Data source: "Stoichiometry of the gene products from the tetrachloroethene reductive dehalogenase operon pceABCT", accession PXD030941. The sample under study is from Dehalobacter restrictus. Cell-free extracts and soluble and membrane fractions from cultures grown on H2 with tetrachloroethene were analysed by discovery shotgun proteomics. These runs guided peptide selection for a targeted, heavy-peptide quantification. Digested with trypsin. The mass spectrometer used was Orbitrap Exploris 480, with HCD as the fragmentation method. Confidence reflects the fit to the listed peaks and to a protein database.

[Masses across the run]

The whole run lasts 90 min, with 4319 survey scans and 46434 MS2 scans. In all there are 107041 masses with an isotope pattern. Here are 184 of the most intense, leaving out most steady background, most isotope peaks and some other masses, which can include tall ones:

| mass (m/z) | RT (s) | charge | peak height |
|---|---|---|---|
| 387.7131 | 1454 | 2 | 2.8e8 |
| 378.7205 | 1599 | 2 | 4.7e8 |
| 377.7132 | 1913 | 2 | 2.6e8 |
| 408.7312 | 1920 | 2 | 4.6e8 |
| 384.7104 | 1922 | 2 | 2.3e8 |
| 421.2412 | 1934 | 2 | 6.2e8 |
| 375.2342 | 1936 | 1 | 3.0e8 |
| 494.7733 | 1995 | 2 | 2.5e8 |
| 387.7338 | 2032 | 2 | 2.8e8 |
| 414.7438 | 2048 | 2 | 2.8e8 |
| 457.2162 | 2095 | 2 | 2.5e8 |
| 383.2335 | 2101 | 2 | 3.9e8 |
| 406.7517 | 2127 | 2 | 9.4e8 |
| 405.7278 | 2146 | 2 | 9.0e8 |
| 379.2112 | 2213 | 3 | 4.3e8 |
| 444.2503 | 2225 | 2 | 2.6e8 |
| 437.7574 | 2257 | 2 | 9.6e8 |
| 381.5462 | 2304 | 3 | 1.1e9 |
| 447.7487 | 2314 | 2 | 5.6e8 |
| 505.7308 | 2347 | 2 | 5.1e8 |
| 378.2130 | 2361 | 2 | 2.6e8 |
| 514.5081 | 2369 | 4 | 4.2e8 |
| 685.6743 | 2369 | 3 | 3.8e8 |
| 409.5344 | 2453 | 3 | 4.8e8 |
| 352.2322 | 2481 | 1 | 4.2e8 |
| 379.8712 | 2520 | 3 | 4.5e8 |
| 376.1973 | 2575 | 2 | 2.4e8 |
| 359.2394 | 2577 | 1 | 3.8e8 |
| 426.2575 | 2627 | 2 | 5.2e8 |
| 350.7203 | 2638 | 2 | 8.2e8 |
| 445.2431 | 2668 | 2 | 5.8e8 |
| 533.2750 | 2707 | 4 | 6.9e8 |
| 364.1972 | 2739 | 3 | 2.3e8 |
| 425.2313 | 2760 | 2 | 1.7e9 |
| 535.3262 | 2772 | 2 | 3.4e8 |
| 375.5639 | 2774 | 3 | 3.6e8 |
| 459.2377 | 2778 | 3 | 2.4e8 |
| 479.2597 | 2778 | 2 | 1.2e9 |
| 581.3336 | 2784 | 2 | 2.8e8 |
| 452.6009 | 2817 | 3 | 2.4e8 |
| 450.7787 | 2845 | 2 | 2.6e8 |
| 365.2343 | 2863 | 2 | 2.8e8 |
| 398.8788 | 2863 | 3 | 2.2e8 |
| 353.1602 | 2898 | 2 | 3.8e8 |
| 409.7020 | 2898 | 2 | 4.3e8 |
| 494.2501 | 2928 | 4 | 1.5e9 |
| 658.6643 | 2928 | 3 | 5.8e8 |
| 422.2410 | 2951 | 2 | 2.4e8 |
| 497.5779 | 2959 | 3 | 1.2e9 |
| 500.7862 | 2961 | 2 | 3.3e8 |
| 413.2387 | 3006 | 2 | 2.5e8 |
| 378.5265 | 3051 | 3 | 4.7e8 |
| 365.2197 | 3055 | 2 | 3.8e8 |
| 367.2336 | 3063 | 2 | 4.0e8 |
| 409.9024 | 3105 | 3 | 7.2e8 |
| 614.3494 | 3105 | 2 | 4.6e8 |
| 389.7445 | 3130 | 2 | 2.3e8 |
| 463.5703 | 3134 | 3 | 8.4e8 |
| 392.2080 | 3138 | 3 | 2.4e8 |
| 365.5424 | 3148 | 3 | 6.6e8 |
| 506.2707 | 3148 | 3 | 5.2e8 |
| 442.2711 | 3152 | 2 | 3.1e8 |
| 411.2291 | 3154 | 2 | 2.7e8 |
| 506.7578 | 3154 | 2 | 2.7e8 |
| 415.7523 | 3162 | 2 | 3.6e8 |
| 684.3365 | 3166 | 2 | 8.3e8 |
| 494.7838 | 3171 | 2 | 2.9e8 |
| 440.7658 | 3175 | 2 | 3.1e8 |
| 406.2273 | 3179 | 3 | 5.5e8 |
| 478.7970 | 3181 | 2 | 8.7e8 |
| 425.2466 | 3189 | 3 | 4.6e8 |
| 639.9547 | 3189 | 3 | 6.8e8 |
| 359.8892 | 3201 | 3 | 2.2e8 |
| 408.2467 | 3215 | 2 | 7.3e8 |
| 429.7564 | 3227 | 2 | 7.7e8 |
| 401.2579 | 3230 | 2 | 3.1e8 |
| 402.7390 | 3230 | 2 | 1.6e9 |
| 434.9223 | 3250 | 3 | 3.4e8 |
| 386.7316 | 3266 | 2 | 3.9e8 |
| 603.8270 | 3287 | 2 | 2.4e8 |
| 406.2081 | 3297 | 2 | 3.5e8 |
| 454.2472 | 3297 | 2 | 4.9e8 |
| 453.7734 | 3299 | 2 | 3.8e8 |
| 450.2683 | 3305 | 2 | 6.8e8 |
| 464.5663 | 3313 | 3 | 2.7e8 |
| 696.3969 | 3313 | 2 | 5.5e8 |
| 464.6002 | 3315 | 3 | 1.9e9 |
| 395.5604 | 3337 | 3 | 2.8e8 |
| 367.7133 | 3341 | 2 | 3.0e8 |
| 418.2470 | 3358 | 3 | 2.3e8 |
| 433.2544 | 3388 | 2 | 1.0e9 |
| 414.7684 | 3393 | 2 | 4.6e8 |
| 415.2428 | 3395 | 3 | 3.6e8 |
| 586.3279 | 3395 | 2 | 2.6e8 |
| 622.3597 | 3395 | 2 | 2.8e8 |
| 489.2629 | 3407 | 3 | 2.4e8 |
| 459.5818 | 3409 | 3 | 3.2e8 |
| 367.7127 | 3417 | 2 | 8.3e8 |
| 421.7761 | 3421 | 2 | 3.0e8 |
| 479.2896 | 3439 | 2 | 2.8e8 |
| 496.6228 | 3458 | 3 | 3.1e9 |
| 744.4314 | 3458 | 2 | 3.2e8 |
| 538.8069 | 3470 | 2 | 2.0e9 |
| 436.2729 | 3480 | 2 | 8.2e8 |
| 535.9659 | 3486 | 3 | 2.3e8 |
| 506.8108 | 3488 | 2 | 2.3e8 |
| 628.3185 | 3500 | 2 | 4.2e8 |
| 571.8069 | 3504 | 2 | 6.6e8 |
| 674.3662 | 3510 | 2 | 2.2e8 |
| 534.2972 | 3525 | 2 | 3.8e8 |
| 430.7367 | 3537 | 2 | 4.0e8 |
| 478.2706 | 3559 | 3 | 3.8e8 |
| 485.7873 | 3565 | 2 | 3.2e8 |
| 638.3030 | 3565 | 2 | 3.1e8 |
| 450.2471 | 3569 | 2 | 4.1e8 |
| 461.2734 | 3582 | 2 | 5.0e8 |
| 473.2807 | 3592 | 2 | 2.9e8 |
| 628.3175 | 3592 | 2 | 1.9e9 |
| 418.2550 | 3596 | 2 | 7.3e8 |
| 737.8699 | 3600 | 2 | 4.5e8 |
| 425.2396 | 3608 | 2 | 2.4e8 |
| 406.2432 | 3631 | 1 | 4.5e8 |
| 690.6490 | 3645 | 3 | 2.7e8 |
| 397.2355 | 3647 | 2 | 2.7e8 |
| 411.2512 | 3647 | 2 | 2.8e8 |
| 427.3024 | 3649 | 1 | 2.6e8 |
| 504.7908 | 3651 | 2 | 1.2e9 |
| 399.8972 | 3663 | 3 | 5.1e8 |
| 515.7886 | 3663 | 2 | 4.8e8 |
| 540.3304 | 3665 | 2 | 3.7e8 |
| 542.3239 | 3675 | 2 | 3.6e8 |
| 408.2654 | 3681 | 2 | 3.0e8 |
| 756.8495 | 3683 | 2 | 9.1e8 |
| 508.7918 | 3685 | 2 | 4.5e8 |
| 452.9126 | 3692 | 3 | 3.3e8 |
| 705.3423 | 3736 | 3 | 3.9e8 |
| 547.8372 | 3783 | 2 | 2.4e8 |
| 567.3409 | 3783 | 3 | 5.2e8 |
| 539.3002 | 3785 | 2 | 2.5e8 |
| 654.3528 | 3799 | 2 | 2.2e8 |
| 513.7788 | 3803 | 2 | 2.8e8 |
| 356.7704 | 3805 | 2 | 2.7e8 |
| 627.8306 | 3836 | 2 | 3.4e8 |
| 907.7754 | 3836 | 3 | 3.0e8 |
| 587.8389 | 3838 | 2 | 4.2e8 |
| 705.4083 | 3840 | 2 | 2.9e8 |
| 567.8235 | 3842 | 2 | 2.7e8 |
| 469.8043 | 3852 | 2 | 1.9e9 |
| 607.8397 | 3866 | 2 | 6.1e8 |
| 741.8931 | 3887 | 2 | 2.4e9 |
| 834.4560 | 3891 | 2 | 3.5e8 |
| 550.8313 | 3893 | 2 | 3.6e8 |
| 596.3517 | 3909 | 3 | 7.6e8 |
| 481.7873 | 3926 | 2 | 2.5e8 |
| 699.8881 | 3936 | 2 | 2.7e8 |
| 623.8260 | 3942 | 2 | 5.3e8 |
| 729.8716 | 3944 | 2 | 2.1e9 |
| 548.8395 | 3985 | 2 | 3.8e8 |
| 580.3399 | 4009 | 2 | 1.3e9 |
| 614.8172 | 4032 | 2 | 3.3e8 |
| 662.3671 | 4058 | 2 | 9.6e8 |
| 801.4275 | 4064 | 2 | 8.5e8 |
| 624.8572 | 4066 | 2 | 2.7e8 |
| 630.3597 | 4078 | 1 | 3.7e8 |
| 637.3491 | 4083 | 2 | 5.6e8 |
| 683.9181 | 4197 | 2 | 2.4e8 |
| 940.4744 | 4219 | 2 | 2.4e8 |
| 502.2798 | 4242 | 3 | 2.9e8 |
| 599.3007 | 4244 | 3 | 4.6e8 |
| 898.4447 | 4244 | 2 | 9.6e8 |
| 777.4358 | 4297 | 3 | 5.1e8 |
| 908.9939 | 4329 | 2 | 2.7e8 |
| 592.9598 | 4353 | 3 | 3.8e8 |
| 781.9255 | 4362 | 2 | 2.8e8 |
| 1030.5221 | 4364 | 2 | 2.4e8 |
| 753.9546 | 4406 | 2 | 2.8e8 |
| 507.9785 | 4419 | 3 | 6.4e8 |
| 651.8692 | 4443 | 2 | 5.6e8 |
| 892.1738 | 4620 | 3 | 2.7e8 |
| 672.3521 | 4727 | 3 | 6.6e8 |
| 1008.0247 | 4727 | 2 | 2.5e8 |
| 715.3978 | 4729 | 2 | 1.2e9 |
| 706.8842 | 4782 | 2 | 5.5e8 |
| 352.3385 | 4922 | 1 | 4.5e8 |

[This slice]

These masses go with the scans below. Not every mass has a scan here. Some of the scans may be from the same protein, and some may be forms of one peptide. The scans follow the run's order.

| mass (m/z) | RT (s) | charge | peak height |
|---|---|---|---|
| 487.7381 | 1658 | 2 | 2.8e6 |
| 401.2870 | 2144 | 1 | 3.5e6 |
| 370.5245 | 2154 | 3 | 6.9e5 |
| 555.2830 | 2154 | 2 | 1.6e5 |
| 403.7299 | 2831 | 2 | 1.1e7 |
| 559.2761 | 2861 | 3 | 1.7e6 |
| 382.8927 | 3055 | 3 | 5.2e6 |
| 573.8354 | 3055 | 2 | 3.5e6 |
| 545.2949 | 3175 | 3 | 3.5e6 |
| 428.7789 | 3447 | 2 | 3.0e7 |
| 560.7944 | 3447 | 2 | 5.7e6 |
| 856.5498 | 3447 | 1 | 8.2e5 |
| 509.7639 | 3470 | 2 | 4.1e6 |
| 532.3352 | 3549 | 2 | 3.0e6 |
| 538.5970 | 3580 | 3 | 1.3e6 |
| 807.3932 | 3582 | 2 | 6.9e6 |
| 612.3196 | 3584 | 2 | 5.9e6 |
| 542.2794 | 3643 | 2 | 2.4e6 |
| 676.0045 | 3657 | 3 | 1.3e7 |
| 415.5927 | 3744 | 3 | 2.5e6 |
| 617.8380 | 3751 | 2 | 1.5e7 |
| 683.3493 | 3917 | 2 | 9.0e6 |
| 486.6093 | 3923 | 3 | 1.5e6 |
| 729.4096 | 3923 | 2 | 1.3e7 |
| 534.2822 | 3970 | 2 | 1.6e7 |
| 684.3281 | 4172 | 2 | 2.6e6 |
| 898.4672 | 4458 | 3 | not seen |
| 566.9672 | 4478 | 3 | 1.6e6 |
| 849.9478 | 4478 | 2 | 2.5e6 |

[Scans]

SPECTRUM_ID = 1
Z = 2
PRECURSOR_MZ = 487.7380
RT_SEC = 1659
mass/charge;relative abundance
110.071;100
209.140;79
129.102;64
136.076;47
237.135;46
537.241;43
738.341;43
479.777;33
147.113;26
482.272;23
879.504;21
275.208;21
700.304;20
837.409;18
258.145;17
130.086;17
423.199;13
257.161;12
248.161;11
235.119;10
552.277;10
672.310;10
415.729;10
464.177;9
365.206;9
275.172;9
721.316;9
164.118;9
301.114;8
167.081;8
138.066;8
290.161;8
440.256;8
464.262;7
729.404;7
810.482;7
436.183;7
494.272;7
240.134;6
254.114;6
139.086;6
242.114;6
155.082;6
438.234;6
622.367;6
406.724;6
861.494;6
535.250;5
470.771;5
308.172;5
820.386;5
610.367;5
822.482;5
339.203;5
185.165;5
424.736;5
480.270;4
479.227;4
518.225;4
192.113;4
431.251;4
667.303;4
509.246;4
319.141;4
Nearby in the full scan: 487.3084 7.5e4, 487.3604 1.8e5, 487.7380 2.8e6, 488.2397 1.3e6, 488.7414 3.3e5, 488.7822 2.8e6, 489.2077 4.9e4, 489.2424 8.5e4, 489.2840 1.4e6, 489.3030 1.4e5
Suggested sequence: HVADNYQK, 0.99
Interpreted peaks: 147.11 [y1 +K] | 275.17 [y2 +Q] | 438.23 [y3 +Y] | 552.28 [y4 +N] | 667.30 [y5 +D] | 738.34 [y6 +A] | 837.41 [y7 +V] | 237.14 [b2 +HV] | 308.17 [b3 +A] | 423.20 [b4 +D] | 537.24 [b5 +N] | 700.30 [b6 +Y] | 129.10 [y1-H2O] | 130.09 [y1-NH3] | 257.16 [y2-H2O] | 258.15 [y2-NH3] | 535.25 [y4-NH3] | 721.32 [y6-NH3] | 820.39 [y7-NH3] | 290.16 [b3-H2O] | 209.14 [a2] | 509.25 [a5] | 672.31 [a6] | 479.23 [precursor-NH3²⁺] | 301.11 [ADN internal] | 464.18 [ADNY internal] | 110.07 [imm(H)] | 136.08 [imm(Y)]

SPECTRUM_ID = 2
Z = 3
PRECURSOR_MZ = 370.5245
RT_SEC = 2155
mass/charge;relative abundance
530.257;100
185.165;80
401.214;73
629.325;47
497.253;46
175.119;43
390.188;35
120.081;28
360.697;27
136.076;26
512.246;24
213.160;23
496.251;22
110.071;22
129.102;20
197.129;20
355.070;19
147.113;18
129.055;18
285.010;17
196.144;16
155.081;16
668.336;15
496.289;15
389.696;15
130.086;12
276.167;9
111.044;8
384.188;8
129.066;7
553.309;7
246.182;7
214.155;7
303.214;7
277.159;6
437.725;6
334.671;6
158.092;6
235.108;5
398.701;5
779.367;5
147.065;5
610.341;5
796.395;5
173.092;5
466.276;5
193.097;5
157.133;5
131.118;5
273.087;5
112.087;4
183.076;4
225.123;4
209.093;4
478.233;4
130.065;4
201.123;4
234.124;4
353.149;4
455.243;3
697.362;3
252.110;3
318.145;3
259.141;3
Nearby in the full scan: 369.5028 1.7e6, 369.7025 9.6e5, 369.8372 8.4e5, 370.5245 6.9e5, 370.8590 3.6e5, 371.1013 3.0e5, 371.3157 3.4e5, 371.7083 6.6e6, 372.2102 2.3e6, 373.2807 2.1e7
Suggested sequence: EALQDSYKR, 0.99
Interpreted peaks: 175.12 [y1 +R] | 303.21 [y2 +K] | 466.28 [y3 +Y] | 553.31 [y4 +S] | 277.16 [y4²⁺] | 668.34 [y5 +D] | 334.67 [y5²⁺] | 796.40 [y6 +Q] | 398.70 [y6²⁺] | 455.24 [y7²⁺ +L] | 158.09 [y1-NH3] | 779.37 [y6-NH3] | 389.70 [y6-H2O²⁺] | 390.19 [y6-NH3²⁺] | 183.08 [b2-H2O] | 173.09 [a2] | 112.09 [imm(R-NH3)] | 136.08 [imm(Y)]

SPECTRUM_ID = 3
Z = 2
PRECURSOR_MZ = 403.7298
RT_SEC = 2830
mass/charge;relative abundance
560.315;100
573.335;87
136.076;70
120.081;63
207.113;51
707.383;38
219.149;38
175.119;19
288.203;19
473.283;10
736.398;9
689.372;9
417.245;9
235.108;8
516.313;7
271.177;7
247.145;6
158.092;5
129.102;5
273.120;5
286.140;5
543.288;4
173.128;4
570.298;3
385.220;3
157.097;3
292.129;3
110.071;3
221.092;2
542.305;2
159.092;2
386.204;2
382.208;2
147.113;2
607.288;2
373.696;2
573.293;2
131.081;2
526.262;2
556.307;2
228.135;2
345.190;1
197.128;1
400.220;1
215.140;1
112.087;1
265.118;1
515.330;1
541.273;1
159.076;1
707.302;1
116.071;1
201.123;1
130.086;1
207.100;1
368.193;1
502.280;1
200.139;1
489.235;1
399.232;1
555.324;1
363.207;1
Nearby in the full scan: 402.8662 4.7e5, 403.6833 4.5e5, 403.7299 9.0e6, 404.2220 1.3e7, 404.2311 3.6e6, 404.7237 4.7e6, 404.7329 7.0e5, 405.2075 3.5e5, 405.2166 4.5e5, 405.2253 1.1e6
Suggested sequence: VFSANLR, 0.85; alternatively something else, 0.15
Interpreted peaks: 175.12 [y1 +R] | 288.20 [y2 +L] | 473.28 [y4 +AN] | 560.32 [y5 +S] | 707.38 [y6 +F] | 247.15 [b2 +VF] | 158.09 [y1-NH3] | 271.18 [y2-NH3] | 385.22 [y3-NH3] | 542.31 [y5-H2O] | 543.29 [y5-NH3] | 689.37 [y6-H2O] | 345.19 [y6-H2O²⁺] | 219.15 [a2] | 131.08 [SA-CO internal] | 159.08 [SA internal] | 200.14 [NL-CO internal] | 228.14 [NL internal] | 273.12 [SAN internal] | 386.20 [SANL internal] | 112.09 [imm(R-NH3)] | 120.08 [imm(F)]
Probably mixed in: AYGVEIR (2+, m/z 404.22): 235.11 [b2] | 292.13 [b3] | 417.25 [y3] | 516.31 [y4] | 573.34 [y5] | 736.40 [y6]

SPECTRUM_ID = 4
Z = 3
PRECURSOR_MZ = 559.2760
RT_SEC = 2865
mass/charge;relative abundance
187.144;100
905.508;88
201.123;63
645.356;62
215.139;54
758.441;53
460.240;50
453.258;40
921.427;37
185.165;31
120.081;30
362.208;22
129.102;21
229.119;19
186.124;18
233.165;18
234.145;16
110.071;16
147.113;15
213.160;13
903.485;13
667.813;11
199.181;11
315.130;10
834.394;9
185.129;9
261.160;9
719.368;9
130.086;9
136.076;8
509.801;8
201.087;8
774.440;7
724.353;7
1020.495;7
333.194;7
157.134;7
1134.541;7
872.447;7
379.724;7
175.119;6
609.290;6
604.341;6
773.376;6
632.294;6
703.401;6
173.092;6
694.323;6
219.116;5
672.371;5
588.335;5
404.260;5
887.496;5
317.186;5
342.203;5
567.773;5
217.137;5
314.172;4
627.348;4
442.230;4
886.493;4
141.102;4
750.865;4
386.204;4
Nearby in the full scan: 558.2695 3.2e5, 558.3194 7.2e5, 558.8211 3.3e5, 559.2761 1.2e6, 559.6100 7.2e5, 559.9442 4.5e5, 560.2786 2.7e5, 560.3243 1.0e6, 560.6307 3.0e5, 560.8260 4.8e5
Suggested sequence: DIIAENVSDDAETRK, 0.99
Interpreted peaks: 147.11 [y1 +K] | 404.26 [y3 +TR] | 604.34 [y5 +AE] | 719.37 [y6 +D] | 834.39 [y7 +D] | 921.43 [y8 +S] | 1020.50 [y9 +V] | 1134.54 [y10 +N] | 567.77 [y10²⁺] | 632.29 [y11²⁺ +E] | 667.81 [y12²⁺ +A] | 724.35 [y13²⁺ +I] | 229.12 [b2 +DI] | 342.20 [b3 +I] | 129.10 [y1-H2O] | 130.09 [y1-NH3] | 201.12 [a2] | 314.17 [IAE internal] | 315.13 [AEN internal]

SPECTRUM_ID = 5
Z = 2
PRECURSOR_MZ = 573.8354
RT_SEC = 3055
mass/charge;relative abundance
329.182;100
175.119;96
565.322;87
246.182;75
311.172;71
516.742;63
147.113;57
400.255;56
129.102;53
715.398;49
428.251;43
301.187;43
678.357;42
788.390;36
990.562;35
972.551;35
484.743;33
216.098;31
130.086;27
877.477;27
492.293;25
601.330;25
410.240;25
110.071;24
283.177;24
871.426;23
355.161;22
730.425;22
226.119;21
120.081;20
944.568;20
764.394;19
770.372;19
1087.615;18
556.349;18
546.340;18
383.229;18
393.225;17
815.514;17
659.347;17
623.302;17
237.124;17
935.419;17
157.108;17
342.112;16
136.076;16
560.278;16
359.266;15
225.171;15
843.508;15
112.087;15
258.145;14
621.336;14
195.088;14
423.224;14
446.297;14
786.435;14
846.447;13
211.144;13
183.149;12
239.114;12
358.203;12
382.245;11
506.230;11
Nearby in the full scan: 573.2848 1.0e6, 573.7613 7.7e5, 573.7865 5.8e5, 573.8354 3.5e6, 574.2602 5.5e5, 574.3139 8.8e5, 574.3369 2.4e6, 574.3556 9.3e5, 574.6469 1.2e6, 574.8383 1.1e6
Suggested sequence: RLIYPSIER, 0.99
Interpreted peaks: 175.12 [y1 +R] | 601.33 [y5] | 764.39 [y6 +Y] | 877.48 [y7 +I] | 990.56 [y8 +L] | 546.34 [b4] | 730.43 [b6 +PS] | 843.51 [b7 +I] | 972.55 [b8 +E] | 157.11 [y1-H2O] | 815.51 [a7] | 565.32 [precursor-NH3²⁺] | 112.09 [imm(R-NH3)] | 136.08 [imm(Y)]
Probably mixed in: IPM(ox)EVNVGDR (2+, m/z 573.28): 211.14 [b2] | 560.28 [y5] | 659.35 [y6] | 788.39 [y7] | 935.42 [y8]

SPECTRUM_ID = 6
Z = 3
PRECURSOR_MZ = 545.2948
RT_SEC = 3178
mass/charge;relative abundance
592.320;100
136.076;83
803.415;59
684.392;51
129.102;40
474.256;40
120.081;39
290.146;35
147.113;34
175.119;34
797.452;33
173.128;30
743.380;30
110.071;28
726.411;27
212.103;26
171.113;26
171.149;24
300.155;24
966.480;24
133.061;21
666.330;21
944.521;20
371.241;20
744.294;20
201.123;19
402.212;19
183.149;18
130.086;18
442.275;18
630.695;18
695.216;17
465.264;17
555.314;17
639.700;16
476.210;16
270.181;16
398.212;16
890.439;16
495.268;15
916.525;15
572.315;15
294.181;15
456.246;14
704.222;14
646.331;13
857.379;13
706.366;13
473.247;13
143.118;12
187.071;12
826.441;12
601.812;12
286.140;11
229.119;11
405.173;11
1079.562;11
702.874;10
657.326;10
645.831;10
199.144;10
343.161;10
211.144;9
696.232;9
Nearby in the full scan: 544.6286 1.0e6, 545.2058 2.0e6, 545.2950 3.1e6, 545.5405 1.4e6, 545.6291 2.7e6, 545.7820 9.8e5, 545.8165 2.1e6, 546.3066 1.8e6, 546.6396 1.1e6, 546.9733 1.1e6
Suggested sequence: LGEVGVIYPNPPHNK, 0.99
Interpreted peaks: 147.11 [y1 +K] | 398.21 [y3 +HN] | 495.27 [y4 +P] | 592.32 [y5 +P] | 706.37 [y6 +N] | 803.42 [y7 +P] | 402.21 [y7²⁺] | 966.48 [y8 +Y] | 1079.56 [y9 +I] | 171.11 [b2 +LG] | 300.16 [b3 +E] | 456.25 [b5 +VG] | 555.31 [b6 +V] | 129.10 [y1-H2O] | 130.09 [y1-NH3] | 143.12 [a2] | 270.18 [GVI internal] | 286.14 [GEV internal] | 343.16 [GEVG internal] | 110.07 [imm(H)] | 136.08 [imm(Y)]

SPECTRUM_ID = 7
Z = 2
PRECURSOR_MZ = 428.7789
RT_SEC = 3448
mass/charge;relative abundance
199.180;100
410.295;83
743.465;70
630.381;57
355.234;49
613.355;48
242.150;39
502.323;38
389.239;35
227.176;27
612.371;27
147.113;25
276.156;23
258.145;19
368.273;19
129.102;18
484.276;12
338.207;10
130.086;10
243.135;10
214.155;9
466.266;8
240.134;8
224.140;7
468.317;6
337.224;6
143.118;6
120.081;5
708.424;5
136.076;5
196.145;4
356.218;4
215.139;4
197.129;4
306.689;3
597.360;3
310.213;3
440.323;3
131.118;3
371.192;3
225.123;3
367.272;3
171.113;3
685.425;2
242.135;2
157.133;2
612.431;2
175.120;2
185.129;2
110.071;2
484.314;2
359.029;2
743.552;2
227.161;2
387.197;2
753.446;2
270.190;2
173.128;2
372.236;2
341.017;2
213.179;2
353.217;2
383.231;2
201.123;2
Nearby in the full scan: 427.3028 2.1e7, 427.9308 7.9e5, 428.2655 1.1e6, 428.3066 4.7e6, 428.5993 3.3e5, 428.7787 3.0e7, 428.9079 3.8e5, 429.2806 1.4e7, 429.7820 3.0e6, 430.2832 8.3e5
Suggested sequence: ILQLLEK, 0.99
Interpreted peaks: 147.11 [y1 +K] | 276.16 [y2 +E] | 389.24 [y3 +L] | 502.32 [y4 +L] | 630.38 [y5 +Q] | 743.47 [y6 +L] | 372.24 [y6²⁺] | 227.18 [b2 +IL] | 355.23 [b3 +Q] | 468.32 [b4 +L] | 129.10 [y1-H2O] | 130.09 [y1-NH3] | 258.15 [y2-H2O] | 484.31 [y4-H2O] | 612.37 [y5-H2O] | 613.36 [y5-NH3] | 306.69 [y5-H2O²⁺] | 337.22 [b3-H2O] | 338.21 [b3-NH3] | 199.18 [a2] | 440.32 [a4] | 214.16 [LQ-CO internal] | 215.14 [LE-CO internal] | 225.12 [LE-H2O internal] | 242.15 [LQ internal] | 243.14 [LE internal] | 356.22 [LLE internal] | 484.28 [QLLE internal]

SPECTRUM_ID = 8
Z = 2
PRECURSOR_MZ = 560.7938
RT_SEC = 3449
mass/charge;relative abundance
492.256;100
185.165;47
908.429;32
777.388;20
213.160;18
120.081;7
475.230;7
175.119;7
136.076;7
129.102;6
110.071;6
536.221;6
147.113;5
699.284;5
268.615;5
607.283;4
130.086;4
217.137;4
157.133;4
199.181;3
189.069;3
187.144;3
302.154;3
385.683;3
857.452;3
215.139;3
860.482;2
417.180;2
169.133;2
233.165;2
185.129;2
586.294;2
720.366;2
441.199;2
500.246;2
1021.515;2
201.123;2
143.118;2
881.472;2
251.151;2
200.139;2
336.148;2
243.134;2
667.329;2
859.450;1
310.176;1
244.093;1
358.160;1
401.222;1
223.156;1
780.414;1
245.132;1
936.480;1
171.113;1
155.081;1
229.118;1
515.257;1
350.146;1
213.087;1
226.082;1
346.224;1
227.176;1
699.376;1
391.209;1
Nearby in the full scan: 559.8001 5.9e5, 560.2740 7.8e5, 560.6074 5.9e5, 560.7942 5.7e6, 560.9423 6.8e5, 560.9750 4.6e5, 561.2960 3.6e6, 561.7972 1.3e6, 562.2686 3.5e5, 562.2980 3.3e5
Suggested sequence: VIMGLDPGYR, 0.99
Interpreted peaks: 175.12 [y1 +R] | 492.26 [y4 +PGY] | 607.28 [y5 +D] | 720.37 [y6 +L] | 777.39 [y7 +G] | 908.43 [y8 +M] | 1021.52 [y9 +I] | 213.16 [b2 +VI] | 401.22 [b4 +MG] | 475.23 [y4-NH3] | 185.17 [a2] | 143.12 [GL-CO internal] | 155.08 [PG internal] | 171.11 [GL internal] | 189.07 [MG internal] | 201.12 [LD-CO internal] | 213.09 [DP internal] | 217.14 [IM-CO internal] | 229.12 [LD internal] | 245.13 [IM internal] | 302.15 [IMG internal] | 417.18 [MGLD internal] | 136.08 [imm(Y)]

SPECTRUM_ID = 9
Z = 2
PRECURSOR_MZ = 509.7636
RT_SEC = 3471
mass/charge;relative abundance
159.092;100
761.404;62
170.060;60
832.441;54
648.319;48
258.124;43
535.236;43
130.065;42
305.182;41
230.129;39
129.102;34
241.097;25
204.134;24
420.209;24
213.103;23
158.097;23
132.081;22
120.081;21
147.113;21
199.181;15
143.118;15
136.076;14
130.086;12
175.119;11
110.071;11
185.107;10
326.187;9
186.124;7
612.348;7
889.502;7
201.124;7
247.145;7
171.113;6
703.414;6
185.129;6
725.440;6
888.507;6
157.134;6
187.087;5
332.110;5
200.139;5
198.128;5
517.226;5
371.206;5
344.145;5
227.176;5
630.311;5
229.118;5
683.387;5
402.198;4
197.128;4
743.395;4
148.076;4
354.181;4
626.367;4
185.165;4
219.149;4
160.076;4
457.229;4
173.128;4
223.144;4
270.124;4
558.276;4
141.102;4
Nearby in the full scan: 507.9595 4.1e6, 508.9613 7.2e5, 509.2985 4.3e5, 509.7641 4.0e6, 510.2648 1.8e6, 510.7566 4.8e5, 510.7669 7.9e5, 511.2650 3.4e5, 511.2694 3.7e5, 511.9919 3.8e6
Suggested sequence: WALIDDTGK, 0.99
Interpreted peaks: 147.11 [y1 +K] | 204.13 [y2 +G] | 305.18 [y3 +T] | 420.21 [y4 +D] | 535.24 [y5 +D] | 648.32 [y6 +I] | 761.40 [y7 +L] | 832.44 [y8 +A] | 258.12 [b2 +WA] | 371.21 [b3 +L] | 129.10 [y1-H2O] | 130.09 [y1-NH3] | 186.12 [y2-H2O] | 402.20 [y4-H2O] | 517.23 [y5-H2O] | 630.31 [y6-H2O] | 743.40 [y7-H2O] | 230.13 [a2] | 157.13 [AL-CO internal] | 185.13 [AL internal] | 199.18 [LI-CO internal] | 201.12 [ID-CO internal] | 227.18 [LI internal] | 229.12 [ID internal] | 332.11 [DDT internal] | 344.15 [IDD internal] | 457.23 [LIDD internal] | 159.09 [imm(W)]

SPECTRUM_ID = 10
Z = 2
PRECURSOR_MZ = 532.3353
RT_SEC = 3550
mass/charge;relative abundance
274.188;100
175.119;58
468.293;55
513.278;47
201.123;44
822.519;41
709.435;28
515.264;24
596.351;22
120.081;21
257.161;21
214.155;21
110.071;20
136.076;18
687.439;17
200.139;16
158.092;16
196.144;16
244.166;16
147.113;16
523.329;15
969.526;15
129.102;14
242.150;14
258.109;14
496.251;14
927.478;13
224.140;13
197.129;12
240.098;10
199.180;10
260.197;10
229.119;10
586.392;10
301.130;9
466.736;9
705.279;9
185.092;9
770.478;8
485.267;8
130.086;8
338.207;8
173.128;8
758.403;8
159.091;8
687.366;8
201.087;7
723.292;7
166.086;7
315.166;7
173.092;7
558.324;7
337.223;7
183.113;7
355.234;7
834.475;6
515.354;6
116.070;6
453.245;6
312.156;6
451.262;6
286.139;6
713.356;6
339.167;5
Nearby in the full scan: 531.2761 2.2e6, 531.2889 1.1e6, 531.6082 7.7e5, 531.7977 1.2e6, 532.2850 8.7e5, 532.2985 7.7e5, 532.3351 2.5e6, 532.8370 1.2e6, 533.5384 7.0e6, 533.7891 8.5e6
Suggested sequence: QLLLQPPVR, 0.99
Interpreted peaks: 175.12 [y1 +R] | 274.19 [y2 +V] | 468.29 [y4 +PP] | 596.35 [y5 +Q] | 709.44 [y6 +L] | 822.52 [y7 +L] | 242.15 [b2 +QL] | 355.23 [b3 +L] | 158.09 [y1-NH3] | 257.16 [y2-NH3] | 451.26 [y4-NH3] | 224.14 [b2-H2O] | 337.22 [b3-H2O] | 338.21 [b3-NH3] | 214.16 [a2] | 523.33 [precursor-H2O²⁺] | 197.13 [PV internal]
Probably mixed in: HYFMGSLAESLNPK (3+, m/z 531.93): 147.11 [y1] | 244.17 [y2] | 301.13 [b2] | 558.32 [y5] | 687.37 [y6] | 723.29 [b6] | 758.40 [y7]

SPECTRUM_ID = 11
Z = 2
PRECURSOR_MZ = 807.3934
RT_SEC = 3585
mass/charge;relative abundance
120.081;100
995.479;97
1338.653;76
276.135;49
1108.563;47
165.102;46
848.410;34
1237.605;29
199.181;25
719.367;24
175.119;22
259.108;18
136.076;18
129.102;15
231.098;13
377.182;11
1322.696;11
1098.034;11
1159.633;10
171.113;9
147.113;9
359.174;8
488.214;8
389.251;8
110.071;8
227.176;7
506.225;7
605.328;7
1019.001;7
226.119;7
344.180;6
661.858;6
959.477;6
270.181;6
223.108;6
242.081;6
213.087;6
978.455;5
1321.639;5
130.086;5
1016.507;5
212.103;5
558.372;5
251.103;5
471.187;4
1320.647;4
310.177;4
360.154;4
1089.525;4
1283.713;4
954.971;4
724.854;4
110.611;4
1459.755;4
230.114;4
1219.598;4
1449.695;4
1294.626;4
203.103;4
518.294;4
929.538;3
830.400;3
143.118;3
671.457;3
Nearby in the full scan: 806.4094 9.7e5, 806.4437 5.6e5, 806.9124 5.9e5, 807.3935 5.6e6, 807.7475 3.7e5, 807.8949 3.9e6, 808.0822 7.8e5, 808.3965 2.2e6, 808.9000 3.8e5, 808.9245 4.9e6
Suggested sequence: FQTEIFENSETLR, 0.99
Interpreted peaks: 175.12 [y1 +R] | 389.25 [y3 +TL] | 518.29 [y4 +E] | 605.33 [y5 +S] | 719.37 [y6 +N] | 848.41 [y7 +E] | 995.48 [y8 +F] | 1108.56 [y9 +I] | 1237.61 [y10 +E] | 1338.65 [y11 +T] | 276.14 [b2 +FQ] | 377.18 [b3 +T] | 506.23 [b4 +E] | 830.40 [y7-H2O] | 978.46 [y8-NH3] | 1219.60 [y10-H2O] | 1320.65 [y11-H2O] | 1321.64 [y11-NH3] | 1449.70 [y12-NH3] | 724.85 [y12-H2O²⁺] | 259.11 [b2-NH3] | 359.17 [b3-H2O] | 360.15 [b3-NH3] | 488.21 [b4-H2O] | 203.10 [TE-CO internal] | 212.10 [QT-H2O internal] | 213.09 [TE-H2O internal] | 230.11 [QT internal] | 231.10 [TE internal] | 344.18 [TEI internal] | 120.08 [imm(F)]

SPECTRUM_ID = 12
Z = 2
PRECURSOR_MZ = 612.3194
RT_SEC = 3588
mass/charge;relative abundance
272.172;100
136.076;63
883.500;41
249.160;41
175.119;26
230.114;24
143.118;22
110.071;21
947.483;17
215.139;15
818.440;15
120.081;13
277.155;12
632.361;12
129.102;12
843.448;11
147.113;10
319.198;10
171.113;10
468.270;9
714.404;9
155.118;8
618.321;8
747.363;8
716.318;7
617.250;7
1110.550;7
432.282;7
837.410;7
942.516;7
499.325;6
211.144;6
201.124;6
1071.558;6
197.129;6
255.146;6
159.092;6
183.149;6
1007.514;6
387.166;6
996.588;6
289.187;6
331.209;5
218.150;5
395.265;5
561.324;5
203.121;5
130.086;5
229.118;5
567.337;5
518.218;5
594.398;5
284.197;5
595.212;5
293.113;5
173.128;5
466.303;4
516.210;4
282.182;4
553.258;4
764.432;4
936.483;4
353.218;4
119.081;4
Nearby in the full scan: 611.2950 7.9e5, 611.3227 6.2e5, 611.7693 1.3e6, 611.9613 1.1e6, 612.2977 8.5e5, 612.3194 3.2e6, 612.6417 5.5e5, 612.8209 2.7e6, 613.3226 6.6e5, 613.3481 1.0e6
Suggested sequence: IYEWAEITAK, 0.99
Interpreted peaks: 147.11 [y1 +K] | 218.15 [y2 +A] | 319.20 [y3 +T] | 432.28 [y4 +I] | 561.32 [y5 +E] | 632.36 [y6 +A] | 818.44 [y7 +W] | 947.48 [y8 +E] | 1110.55 [y9 +Y] | 277.16 [b2 +IY] | 129.10 [y1-H2O] | 130.09 [y1-NH3] | 201.12 [y2-NH3] | 249.16 [a2] | 387.17 [EWA internal] | 516.21 [EWAE internal] | 136.08 [imm(Y)] | 159.09 [imm(W)]

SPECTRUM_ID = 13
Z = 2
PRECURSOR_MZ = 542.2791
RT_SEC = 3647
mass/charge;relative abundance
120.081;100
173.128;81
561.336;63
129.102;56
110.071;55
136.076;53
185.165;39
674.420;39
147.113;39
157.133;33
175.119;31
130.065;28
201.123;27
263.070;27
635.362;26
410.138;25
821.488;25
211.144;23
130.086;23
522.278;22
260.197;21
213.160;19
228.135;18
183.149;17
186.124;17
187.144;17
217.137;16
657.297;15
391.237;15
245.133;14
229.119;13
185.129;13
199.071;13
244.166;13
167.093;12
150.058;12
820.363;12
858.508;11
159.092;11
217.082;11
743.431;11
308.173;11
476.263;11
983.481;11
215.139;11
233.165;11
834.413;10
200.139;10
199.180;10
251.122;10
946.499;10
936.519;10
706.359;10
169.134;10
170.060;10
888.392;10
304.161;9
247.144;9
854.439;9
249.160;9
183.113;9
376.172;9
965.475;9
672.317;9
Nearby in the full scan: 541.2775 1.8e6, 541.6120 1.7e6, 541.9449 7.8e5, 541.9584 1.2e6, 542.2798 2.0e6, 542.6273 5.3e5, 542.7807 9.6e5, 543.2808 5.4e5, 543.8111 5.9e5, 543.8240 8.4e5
Suggested sequence: M(ox)DFISVISR, 0.99
Interpreted peaks: 175.12 [y1 +R] | 561.34 [y5] | 674.42 [y6 +I] | 821.49 [y7 +F] | 936.52 [y8 +D] | 263.07 [b2 +M(ox)D] | 410.14 [b3 +F] | 199.07 [b2-CH4SO] | 120.08 [imm(F)]

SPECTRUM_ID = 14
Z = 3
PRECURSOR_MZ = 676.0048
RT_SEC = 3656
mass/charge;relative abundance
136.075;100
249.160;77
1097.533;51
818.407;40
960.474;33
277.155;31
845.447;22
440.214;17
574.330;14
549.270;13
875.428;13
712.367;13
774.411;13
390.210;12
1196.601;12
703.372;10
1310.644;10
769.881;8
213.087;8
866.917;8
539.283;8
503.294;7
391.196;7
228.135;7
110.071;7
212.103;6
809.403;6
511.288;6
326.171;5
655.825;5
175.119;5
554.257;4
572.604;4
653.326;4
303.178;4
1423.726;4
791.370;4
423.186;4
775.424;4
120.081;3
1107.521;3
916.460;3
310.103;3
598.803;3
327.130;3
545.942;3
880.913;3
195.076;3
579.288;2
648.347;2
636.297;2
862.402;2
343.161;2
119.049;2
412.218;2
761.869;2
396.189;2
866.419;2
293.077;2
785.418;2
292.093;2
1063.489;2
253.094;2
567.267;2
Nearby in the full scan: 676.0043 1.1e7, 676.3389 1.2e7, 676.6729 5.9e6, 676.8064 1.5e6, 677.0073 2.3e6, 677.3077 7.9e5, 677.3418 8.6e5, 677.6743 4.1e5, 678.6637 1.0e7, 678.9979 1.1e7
Suggested sequence: YLNPDLNVHDAAEALSGAR, 0.99
Interpreted peaks: 175.12 [y1 +R] | 303.18 [y3 +GA] | 390.21 [y4 +S] | 503.29 [y5 +L] | 574.33 [y6 +A] | 703.37 [y7 +E] | 774.41 [y8 +A] | 845.45 [y9 +A] | 960.47 [y10 +D] | 1097.53 [y11 +H] | 549.27 [y11²⁺] | 1196.60 [y12 +V] | 598.80 [y12²⁺] | 1310.64 [y13 +N] | 655.83 [y13²⁺] | 1423.73 [y14 +L] | 712.37 [y14²⁺] | 769.88 [y15²⁺ +D] | 818.41 [y16²⁺ +P] | 545.94 [y16³⁺] | 875.43 [y17²⁺ +N] | 277.16 [b2 +YL] | 391.20 [b3 +N] | 809.40 [y16-H2O²⁺] | 866.42 [y17-H2O²⁺] | 866.92 [y17-NH3²⁺] | 249.16 [a2] | 212.10 [NP internal] | 213.09 [PD internal] | 228.14 [LN internal] | 253.09 [HD internal] | 326.17 [PDL internal] | 327.13 [NPD internal] | 343.16 [DLN internal] | 440.21 [LNPD internal] | 539.28 [PDLNV internal] | 110.07 [imm(H)] | 136.08 [imm(Y)]

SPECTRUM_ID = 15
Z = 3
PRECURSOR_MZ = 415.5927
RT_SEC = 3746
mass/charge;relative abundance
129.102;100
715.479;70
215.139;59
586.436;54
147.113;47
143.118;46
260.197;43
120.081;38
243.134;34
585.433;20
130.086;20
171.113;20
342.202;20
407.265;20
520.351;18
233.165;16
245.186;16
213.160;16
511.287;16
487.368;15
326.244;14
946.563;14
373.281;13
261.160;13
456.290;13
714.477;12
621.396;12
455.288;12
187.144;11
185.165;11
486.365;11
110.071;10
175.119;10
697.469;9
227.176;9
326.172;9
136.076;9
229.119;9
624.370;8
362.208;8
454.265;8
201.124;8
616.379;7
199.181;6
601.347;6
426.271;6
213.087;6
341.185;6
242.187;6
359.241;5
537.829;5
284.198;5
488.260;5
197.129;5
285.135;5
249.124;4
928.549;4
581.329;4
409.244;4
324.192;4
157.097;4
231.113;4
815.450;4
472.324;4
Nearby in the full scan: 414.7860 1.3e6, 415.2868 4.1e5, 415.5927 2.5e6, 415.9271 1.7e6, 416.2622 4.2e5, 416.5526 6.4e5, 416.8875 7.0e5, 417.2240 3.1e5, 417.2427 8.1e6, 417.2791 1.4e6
Suggested sequence: AVKPDLTLFIK, 0.99
Interpreted peaks: 147.11 [y1 +K] | 260.20 [y2 +I] | 407.27 [y3 +F] | 520.35 [y4 +L] | 621.40 [y5 +T] | 946.56 [y8 +PDL] | 537.83 [y9²⁺ +K] | 171.11 [b2 +AV] | 511.29 [b5 +KPD] | 624.37 [b6 +L] | 129.10 [y1-H2O] | 130.09 [y1-NH3] | 242.19 [y2-H2O] | 928.55 [y8-H2O] | 143.12 [a2] | 326.17 [PDL internal] | 362.21 [TLF internal] | 454.27 [KPDL internal] | 120.08 [imm(F)]

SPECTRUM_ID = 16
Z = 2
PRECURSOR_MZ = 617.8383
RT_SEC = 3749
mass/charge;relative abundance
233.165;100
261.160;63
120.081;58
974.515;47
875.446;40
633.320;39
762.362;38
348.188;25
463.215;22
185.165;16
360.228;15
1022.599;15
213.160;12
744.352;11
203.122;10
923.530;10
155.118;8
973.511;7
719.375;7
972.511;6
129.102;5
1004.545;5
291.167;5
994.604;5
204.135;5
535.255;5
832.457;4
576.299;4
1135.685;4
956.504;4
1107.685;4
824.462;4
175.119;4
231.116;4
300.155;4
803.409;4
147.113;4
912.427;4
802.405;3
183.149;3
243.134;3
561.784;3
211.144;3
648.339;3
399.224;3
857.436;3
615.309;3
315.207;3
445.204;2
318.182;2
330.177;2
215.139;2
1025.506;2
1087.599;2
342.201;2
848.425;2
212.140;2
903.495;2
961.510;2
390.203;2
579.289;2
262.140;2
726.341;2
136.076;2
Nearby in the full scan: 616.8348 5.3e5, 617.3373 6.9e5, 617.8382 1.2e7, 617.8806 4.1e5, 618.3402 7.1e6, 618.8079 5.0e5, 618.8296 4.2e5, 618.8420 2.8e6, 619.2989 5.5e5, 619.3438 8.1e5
Suggested sequence: FIVLEGIDGSGK, 0.99
Interpreted peaks: 147.11 [y1 +K] | 204.14 [y2 +G] | 291.17 [y3 +S] | 348.19 [y4 +G] | 463.22 [y5 +D] | 576.30 [y6 +I] | 633.32 [y7 +G] | 762.36 [y8 +E] | 875.45 [y9 +L] | 974.52 [y10 +V] | 1087.60 [y11 +I] | 261.16 [b2 +FI] | 360.23 [b3 +V] | 129.10 [y1-H2O] | 330.18 [y4-H2O] | 445.20 [y5-H2O] | 615.31 [y7-H2O] | 744.35 [y8-H2O] | 857.44 [y9-H2O] | 956.50 [y10-H2O] | 233.17 [a2] | 185.17 [IV-CO internal] | 213.16 [IV internal] | 215.14 [LE-CO internal] | 243.13 [LE internal] | 300.16 [LEG internal] | 342.20 [VLE internal] | 399.22 [VLEG internal] | 120.08 [imm(F)]

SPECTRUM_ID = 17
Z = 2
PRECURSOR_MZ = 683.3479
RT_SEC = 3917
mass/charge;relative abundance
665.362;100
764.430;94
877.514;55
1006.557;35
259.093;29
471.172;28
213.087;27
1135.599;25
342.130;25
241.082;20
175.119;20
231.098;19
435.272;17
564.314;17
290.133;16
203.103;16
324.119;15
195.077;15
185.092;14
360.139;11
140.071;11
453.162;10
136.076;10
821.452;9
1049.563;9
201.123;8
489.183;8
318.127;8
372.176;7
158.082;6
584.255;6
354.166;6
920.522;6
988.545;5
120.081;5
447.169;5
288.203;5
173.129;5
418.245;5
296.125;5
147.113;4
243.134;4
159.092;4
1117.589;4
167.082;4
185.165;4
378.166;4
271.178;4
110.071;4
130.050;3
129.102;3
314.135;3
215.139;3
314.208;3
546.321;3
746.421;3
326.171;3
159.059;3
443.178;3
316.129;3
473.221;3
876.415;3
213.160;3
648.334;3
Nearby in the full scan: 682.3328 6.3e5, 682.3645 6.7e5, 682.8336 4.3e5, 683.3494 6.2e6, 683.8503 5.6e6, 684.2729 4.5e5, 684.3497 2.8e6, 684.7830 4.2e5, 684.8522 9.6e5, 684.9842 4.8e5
Suggested sequence: ETEELVTEFIR, 0.99
Interpreted peaks: 175.12 [y1 +R] | 288.20 [y2 +I] | 435.27 [y3 +F] | 564.31 [y4 +E] | 665.36 [y5 +T] | 764.43 [y6 +V] | 877.51 [y7 +L] | 1006.56 [y8 +E] | 1135.60 [y9 +E] | 231.10 [b2 +ET] | 360.14 [b3 +E] | 489.18 [b4 +E] | 271.18 [y2-NH3] | 418.25 [y3-NH3] | 648.33 [y5-NH3] | 746.42 [y6-H2O] | 988.55 [y8-H2O] | 1117.59 [y9-H2O] | 213.09 [b2-H2O] | 342.13 [b3-H2O] | 471.17 [b4-H2O] | 584.26 [b5-H2O] | 203.10 [a2] | 173.13 [VT-CO internal] | 185.17 [LV-CO internal] | 201.12 [VT internal] | 213.16 [LV internal] | 215.14 [EL-CO internal] | 241.08 [EE-H2O internal] | 243.13 [EL internal] | 259.09 [EE internal] | 314.21 [LVT internal] | 354.17 [EEL-H2O internal] | 372.18 [EEL internal] | 378.17 [TEF internal] | 473.22 [TEEL internal] | 120.08 [imm(F)]

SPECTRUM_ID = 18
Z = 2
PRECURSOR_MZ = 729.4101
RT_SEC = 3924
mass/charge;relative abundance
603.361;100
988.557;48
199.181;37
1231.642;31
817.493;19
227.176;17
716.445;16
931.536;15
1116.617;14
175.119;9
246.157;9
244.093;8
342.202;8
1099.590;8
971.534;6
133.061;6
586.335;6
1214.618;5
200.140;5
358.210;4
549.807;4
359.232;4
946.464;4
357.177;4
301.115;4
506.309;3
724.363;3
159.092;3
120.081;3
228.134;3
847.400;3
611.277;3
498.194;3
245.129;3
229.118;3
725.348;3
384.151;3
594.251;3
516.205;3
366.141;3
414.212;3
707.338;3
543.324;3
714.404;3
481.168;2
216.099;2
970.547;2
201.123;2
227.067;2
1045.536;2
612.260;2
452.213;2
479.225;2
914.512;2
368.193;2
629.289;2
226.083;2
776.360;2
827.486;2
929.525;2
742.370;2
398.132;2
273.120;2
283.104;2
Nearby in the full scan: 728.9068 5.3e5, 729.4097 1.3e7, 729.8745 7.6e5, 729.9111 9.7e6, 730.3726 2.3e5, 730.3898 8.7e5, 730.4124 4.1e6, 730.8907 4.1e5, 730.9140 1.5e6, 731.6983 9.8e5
Suggested sequence: LLDQGNTIPFIAR, 0.99
Interpreted peaks: 175.12 [y1 +R] | 246.16 [y2 +A] | 506.31 [y4 +FI] | 603.36 [y5 +P] | 716.45 [y6 +I] | 817.49 [y7 +T] | 931.54 [y8 +N] | 988.56 [y9 +G] | 1116.62 [y10 +Q] | 1231.64 [y11 +D] | 227.18 [b2 +LL] | 342.20 [b3 +D] | 742.37 [b7] | 586.34 [y5-NH3] | 914.51 [y8-NH3] | 970.55 [y9-H2O] | 971.53 [y9-NH3] | 549.81 [y10-H2O²⁺] | 1214.62 [y11-NH3] | 724.36 [b7-H2O] | 725.35 [b7-NH3] | 199.18 [a2] | 201.12 [LD-CO internal] | 216.10 [NT internal] | 229.12 [LD internal] | 244.09 [DQ internal] | 245.13 [PF internal] | 273.12 [GNT internal] | 301.12 [DQG internal] | 357.18 [LDQ internal] | 358.21 [IPF internal] | 120.08 [imm(F)]

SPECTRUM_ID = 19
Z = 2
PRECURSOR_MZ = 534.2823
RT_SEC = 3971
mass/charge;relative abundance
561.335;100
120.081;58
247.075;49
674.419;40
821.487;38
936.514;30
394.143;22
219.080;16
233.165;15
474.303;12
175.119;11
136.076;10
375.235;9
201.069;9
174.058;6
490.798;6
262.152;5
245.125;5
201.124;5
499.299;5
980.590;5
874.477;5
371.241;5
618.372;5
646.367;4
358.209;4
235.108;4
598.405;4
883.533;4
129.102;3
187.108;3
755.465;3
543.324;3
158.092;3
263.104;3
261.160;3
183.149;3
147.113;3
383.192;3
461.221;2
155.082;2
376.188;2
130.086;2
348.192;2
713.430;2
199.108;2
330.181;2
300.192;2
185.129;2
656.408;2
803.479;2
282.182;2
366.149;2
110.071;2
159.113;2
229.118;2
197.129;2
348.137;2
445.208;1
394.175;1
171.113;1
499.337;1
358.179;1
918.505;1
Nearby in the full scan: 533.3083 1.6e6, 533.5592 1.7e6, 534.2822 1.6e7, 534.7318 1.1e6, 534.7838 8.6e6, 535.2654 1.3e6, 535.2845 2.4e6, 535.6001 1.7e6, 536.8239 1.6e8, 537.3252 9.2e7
Relative to scan 13, this peptide measures about 15.99 Da lighter. Recurring here: that scan's y1, y5, y6, y7 and y8. Moved by the same mass: scan 13's b2 to 247.08, b3 to 394.14.
Suggested sequence: MDFISVISR, 0.99
Interpreted peaks: 175.12 [y1 +R] | 262.15 [y2 +S] | 375.24 [y3 +I] | 474.30 [y4 +V] | 561.34 [y5 +S] | 674.42 [y6 +I] | 821.49 [y7 +F] | 936.51 [y8 +D] | 247.08 [b2 +MD] | 394.14 [b3 +F] | 158.09 [y1-NH3] | 245.13 [y2-NH3] | 358.21 [y3-NH3] | 543.32 [y5-H2O] | 656.41 [y6-H2O] | 803.48 [y7-H2O] | 918.51 [y8-H2O] | 219.08 [a2] | 366.15 [a3] | 159.11 [SV-CO internal] | 187.11 [SV internal] | 201.12 [IS internal] | 233.17 [FI-CO internal] | 235.11 [DF-CO internal] | 261.16 [FI internal] | 263.10 [DF internal] | 282.18 [ISV-H2O internal] | 300.19 [ISV internal] | 330.18 [FIS-H2O internal] | 348.19 [FIS internal] | 376.19 [DFI internal] | 120.08 [imm(F)]
Probably mixed in: RTIQFLDLYPGLDVKPVR (4+, m/z 533.31): 371.24 [b3] | 499.30 [b4] | 499.34 [y4] | 598.41 [y5] | 646.37 [b5] | 713.43 [y6] | 874.48 [b7] | 883.53 [y8] | 980.59 [y9]

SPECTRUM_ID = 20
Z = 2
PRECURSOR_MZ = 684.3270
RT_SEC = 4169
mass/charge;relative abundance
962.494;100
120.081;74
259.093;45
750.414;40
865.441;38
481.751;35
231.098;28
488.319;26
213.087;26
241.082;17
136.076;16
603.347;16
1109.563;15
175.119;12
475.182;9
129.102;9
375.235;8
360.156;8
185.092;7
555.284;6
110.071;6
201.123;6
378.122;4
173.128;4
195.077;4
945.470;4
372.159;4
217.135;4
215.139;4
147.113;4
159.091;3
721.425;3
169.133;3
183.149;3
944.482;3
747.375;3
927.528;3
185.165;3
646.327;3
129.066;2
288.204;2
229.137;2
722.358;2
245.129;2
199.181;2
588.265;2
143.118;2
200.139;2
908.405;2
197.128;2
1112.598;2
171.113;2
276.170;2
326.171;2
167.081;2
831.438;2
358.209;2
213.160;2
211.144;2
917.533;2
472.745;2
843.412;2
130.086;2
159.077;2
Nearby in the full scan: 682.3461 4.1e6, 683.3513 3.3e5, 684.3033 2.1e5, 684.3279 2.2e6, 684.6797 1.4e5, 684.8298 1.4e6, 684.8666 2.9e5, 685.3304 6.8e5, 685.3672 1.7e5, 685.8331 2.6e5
Suggested sequence: EEFPDFDLSLR, 0.99
Interpreted peaks: 175.12 [y1 +R] | 288.20 [y2 +L] | 375.24 [y3 +S] | 488.32 [y4 +L] | 603.35 [y5 +D] | 750.41 [y6 +F] | 865.44 [y7 +D] | 962.49 [y8 +P] | 481.75 [y8²⁺] | 1109.56 [y9 +F] | 555.28 [y9²⁺] | 259.09 [b2 +EE] | 358.21 [y3-NH3] | 944.48 [y8-H2O] | 945.47 [y8-NH3] | 472.75 [y8-H2O²⁺] | 241.08 [b2-H2O] | 231.10 [a2] | 173.13 [LS-CO internal] | 185.09 [PD-CO internal] | 201.12 [LS internal] | 213.09 [PD internal] | 217.14 [FP-CO internal] | 245.13 [FP internal] | 360.16 [FPD internal] | 475.18 [PDFD internal] | 588.27 [PDFDL internal] | 120.08 [imm(F)]

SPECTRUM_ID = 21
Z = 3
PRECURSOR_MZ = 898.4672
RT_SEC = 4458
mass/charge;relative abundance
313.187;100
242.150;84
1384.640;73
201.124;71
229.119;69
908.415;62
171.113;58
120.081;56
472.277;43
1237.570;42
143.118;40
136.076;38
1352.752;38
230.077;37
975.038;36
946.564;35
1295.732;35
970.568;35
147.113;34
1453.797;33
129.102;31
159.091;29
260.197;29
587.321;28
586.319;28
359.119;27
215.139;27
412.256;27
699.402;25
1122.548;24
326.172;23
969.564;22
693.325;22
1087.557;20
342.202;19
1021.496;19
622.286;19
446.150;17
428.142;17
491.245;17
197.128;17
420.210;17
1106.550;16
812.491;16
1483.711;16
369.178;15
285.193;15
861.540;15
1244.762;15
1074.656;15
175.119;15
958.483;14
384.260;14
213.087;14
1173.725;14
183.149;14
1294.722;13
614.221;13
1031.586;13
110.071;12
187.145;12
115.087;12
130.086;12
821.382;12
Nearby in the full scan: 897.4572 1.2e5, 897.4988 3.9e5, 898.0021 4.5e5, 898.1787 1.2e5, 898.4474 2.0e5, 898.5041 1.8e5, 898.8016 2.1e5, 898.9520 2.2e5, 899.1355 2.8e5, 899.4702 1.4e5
Against scan 15, the neutral mass is about 1448.62 Da heavier. Recurring here: scan 15's y1, y2 and y8.
Suggested sequence: NDESWIGEINQYAVKPDLTLFIK, 0.99
Interpreted peaks: 147.11 [y1 +K] | 260.20 [y2 +I] | 946.56 [y8] | 1074.66 [y9 +K] | 1173.73 [y10 +V] | 1244.76 [y11 +A] | 975.04 [y17²⁺] | 1031.59 [y18²⁺ +I] | 230.08 [b2 +ND] | 359.12 [b3 +E] | 446.15 [b4 +S] | 129.10 [y1-H2O] | 130.09 [y1-NH3] | 428.14 [b4-H2O] | 614.22 [b5-H2O] | 326.17 [PDL internal] | 120.08 [imm(F)] | 136.08 [imm(Y)] | 159.09 [imm(W)]

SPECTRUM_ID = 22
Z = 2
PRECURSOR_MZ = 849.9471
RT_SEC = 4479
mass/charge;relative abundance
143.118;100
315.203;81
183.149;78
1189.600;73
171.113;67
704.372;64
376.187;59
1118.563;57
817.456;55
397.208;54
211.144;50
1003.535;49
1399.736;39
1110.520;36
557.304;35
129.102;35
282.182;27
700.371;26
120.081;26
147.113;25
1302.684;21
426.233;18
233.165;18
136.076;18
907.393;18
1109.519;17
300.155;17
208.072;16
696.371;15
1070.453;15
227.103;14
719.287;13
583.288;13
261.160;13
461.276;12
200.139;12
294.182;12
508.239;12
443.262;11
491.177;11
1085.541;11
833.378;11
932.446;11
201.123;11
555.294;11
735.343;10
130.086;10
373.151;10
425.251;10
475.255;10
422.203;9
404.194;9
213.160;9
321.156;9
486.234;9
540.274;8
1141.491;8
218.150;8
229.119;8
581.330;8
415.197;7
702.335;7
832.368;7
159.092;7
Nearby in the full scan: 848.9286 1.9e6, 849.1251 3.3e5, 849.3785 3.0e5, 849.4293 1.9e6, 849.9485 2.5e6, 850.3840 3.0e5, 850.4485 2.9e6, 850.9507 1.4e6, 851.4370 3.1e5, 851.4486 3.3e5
Suggested sequence: GLEPLADWLFNQPAK, 0.99
Interpreted peaks: 147.11 [y1 +K] | 218.15 [y2 +A] | 315.20 [y3 +P] | 443.26 [y4 +Q] | 557.30 [y5 +N] | 704.37 [y6 +F] | 817.46 [y7 +L] | 1003.54 [y8 +W] | 1118.56 [y9 +D] | 1189.60 [y10 +A] | 1302.68 [y11 +L] | 1399.74 [y12 +P] | 700.37 [y12²⁺] | 171.11 [b2 +GL] | 300.16 [b3 +E] | 397.21 [b4 +P] | 581.33 [b6 +LA] | 129.10 [y1-H2O] | 130.09 [y1-NH3] | 200.14 [y2-H2O] | 201.12 [y2-NH3] | 425.25 [y4-H2O] | 426.23 [y4-NH3] | 540.27 [y5-NH3] | 143.12 [a2] | 183.15 [PL-CO internal] | 211.14 [PL internal] | 227.10 [EP internal] | 233.17 [LF-CO internal] | 261.16 [LF internal] | 282.18 [PLA internal] | 373.15 [ADW internal] | 415.20 [DWL internal] | 486.23 [LADW internal] | 583.29 [PLADW internal] | 696.37 [PLADWL internal] | 120.08 [imm(F)] | 159.09 [imm(W)]

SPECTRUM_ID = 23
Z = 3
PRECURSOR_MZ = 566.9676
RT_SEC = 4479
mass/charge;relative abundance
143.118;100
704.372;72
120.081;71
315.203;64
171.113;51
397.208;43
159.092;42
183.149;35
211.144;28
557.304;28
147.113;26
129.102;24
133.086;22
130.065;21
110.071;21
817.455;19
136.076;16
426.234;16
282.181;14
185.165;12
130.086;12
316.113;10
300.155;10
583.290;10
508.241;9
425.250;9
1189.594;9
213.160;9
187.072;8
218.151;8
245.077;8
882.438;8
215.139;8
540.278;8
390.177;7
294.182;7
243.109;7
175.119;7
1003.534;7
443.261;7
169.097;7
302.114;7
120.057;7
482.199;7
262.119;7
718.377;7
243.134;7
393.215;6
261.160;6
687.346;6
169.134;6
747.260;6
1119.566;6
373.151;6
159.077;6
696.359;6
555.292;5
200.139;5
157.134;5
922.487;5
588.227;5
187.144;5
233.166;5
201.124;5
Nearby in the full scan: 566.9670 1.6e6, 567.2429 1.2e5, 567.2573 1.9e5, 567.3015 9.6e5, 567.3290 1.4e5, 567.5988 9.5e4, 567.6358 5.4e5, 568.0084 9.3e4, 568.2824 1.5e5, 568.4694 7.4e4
The same neutral mass as scan 22, at another charge and at about the same time. Recurring here: scan 22's y2, y3, y4, y5, y6, y7, y8 and y10.
Suggested sequence: GLEPLADWLFNQPAK, 0.99
Interpreted peaks: 147.11 [y1 +K] | 218.15 [y2 +A] | 315.20 [y3 +P] | 443.26 [y4 +Q] | 557.30 [y5 +N] | 704.37 [y6 +F] | 817.46 [y7 +L] | 1003.53 [y8 +W] | 1189.59 [y10 +AD] | 171.11 [b2 +GL] | 300.16 [b3 +E] | 397.21 [b4 +P] | 696.36 [b7 +LAD] | 882.44 [b8 +W] | 129.10 [y1-H2O] | 130.09 [y1-NH3] | 200.14 [y2-H2O] | 201.12 [y2-NH3] | 425.25 [y4-H2O] | 426.23 [y4-NH3] | 540.28 [y5-NH3] | 687.35 [y6-NH3] | 143.12 [a2] | 159.08 [AD-CO internal] | 169.10 [PA internal] | 183.15 [PL-CO internal] | 187.07 [AD internal] | 211.14 [PL internal] | 215.14 [LE-CO internal] | 233.17 [LF-CO internal] | 243.11 [NQ internal] | 243.13 [LE internal] | 261.16 [LF internal] | 262.12 [FN internal] | 282.18 [PLA internal] | 302.11 [DW internal] | 373.15 [ADW internal] | 390.18 [FNQ internal] | 583.29 [PLADW internal] | 120.08 [imm(F)] | 159.09 [imm(W)]

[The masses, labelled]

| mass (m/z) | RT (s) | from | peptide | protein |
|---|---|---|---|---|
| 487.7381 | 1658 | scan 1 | HVADNYQK | tmk |
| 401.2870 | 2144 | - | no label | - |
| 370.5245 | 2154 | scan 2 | EALQDSYKR | S1 RNA-binding domain-containing protein (A0A857DJ43) |
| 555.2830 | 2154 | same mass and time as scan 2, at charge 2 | EALQDSYKR | S1 RNA-binding domain-containing protein (A0A857DJ43) |
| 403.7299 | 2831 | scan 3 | VFSANLR | S1 RNA-binding domain-containing protein (A0A857DJ43) |
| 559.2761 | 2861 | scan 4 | DIIAENVSDDAETRK | S1 RNA-binding domain-containing protein (A0A857DJ43) |
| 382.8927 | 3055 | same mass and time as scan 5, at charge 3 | RLIYPSIER | S1 RNA-binding domain-containing protein (A0A857DJ43) |
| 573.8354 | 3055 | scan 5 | RLIYPSIER | S1 RNA-binding domain-containing protein (A0A857DJ43) |
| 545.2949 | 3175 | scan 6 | LGEVGVIYPNPPHNK | S1 RNA-binding domain-containing protein (A0A857DJ43) |
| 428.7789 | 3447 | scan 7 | ILQLLEK | S1 RNA-binding domain-containing protein (A0A857DJ43) |
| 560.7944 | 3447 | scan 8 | VIMGLDPGYR | S1 RNA-binding domain-containing protein (A0A857DJ43) |
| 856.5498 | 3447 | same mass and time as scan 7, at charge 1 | ILQLLEK | S1 RNA-binding domain-containing protein (A0A857DJ43) |
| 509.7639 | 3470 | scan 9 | WALIDDTGK | S1 RNA-binding domain-containing protein (A0A857DJ43) |
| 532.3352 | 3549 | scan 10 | QLLLQPPVR | S1 RNA-binding domain-containing protein (A0A857DJ43) |
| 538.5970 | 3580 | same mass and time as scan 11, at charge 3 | FQTEIFENSETLR | tmk |
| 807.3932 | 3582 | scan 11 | FQTEIFENSETLR | tmk |
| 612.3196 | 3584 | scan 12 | IYEWAEITAK | S1 RNA-binding domain-containing protein (A0A857DJ43) |
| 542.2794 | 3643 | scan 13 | M(ox)DFISVISR | S1 RNA-binding domain-containing protein (A0A857DJ43) |
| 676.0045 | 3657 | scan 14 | YLNPDLNVHDAAEALSGAR | S1 RNA-binding domain-containing protein (A0A857DJ43) |
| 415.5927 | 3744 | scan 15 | AVKPDLTLFIK | tmk |
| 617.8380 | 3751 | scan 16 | FIVLEGIDGSGK | tmk |
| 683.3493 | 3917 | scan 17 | ETEELVTEFIR | S1 RNA-binding domain-containing protein (A0A857DJ43) |
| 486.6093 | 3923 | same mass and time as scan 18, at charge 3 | LLDQGNTIPFIAR | S1 RNA-binding domain-containing protein (A0A857DJ43) |
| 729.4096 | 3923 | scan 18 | LLDQGNTIPFIAR | S1 RNA-binding domain-containing protein (A0A857DJ43) |
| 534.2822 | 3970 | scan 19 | MDFISVISR | S1 RNA-binding domain-containing protein (A0A857DJ43) |
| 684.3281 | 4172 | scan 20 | EEFPDFDLSLR | S1 RNA-binding domain-containing protein (A0A857DJ43) |
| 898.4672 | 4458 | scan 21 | NDESWIGEINQYAVKPDLTLFIK | tmk |
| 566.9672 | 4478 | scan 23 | GLEPLADWLFNQPAK | S1 RNA-binding domain-containing protein (A0A857DJ43) |
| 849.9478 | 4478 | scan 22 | GLEPLADWLFNQPAK | S1 RNA-binding domain-containing protein (A0A857DJ43) |

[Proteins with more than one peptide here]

- Scans 1, 11, 15, 16 and 21: 5 peptides of Thymidylate kinase (tmk, A0A857DJE3). These scans cover residues 7-18, 111-133 and 148-168 of its 206 residues.
- Scans 2, 3, 4, 5, 6, 7, 8, 9, 10, 12, 13, 14, 17, 18, 19, 20, 22 and 23: 16 peptides of S1 RNA-binding domain-containing protein (GQ588_12010, A0A857DJ43). These scans cover residues 1-9, 24-36, 119-133, 143-176, 182-191, 241-247, 261-277, 294-309, 312-321, 326-349, 379-389 and 416-426 of its 712 residues.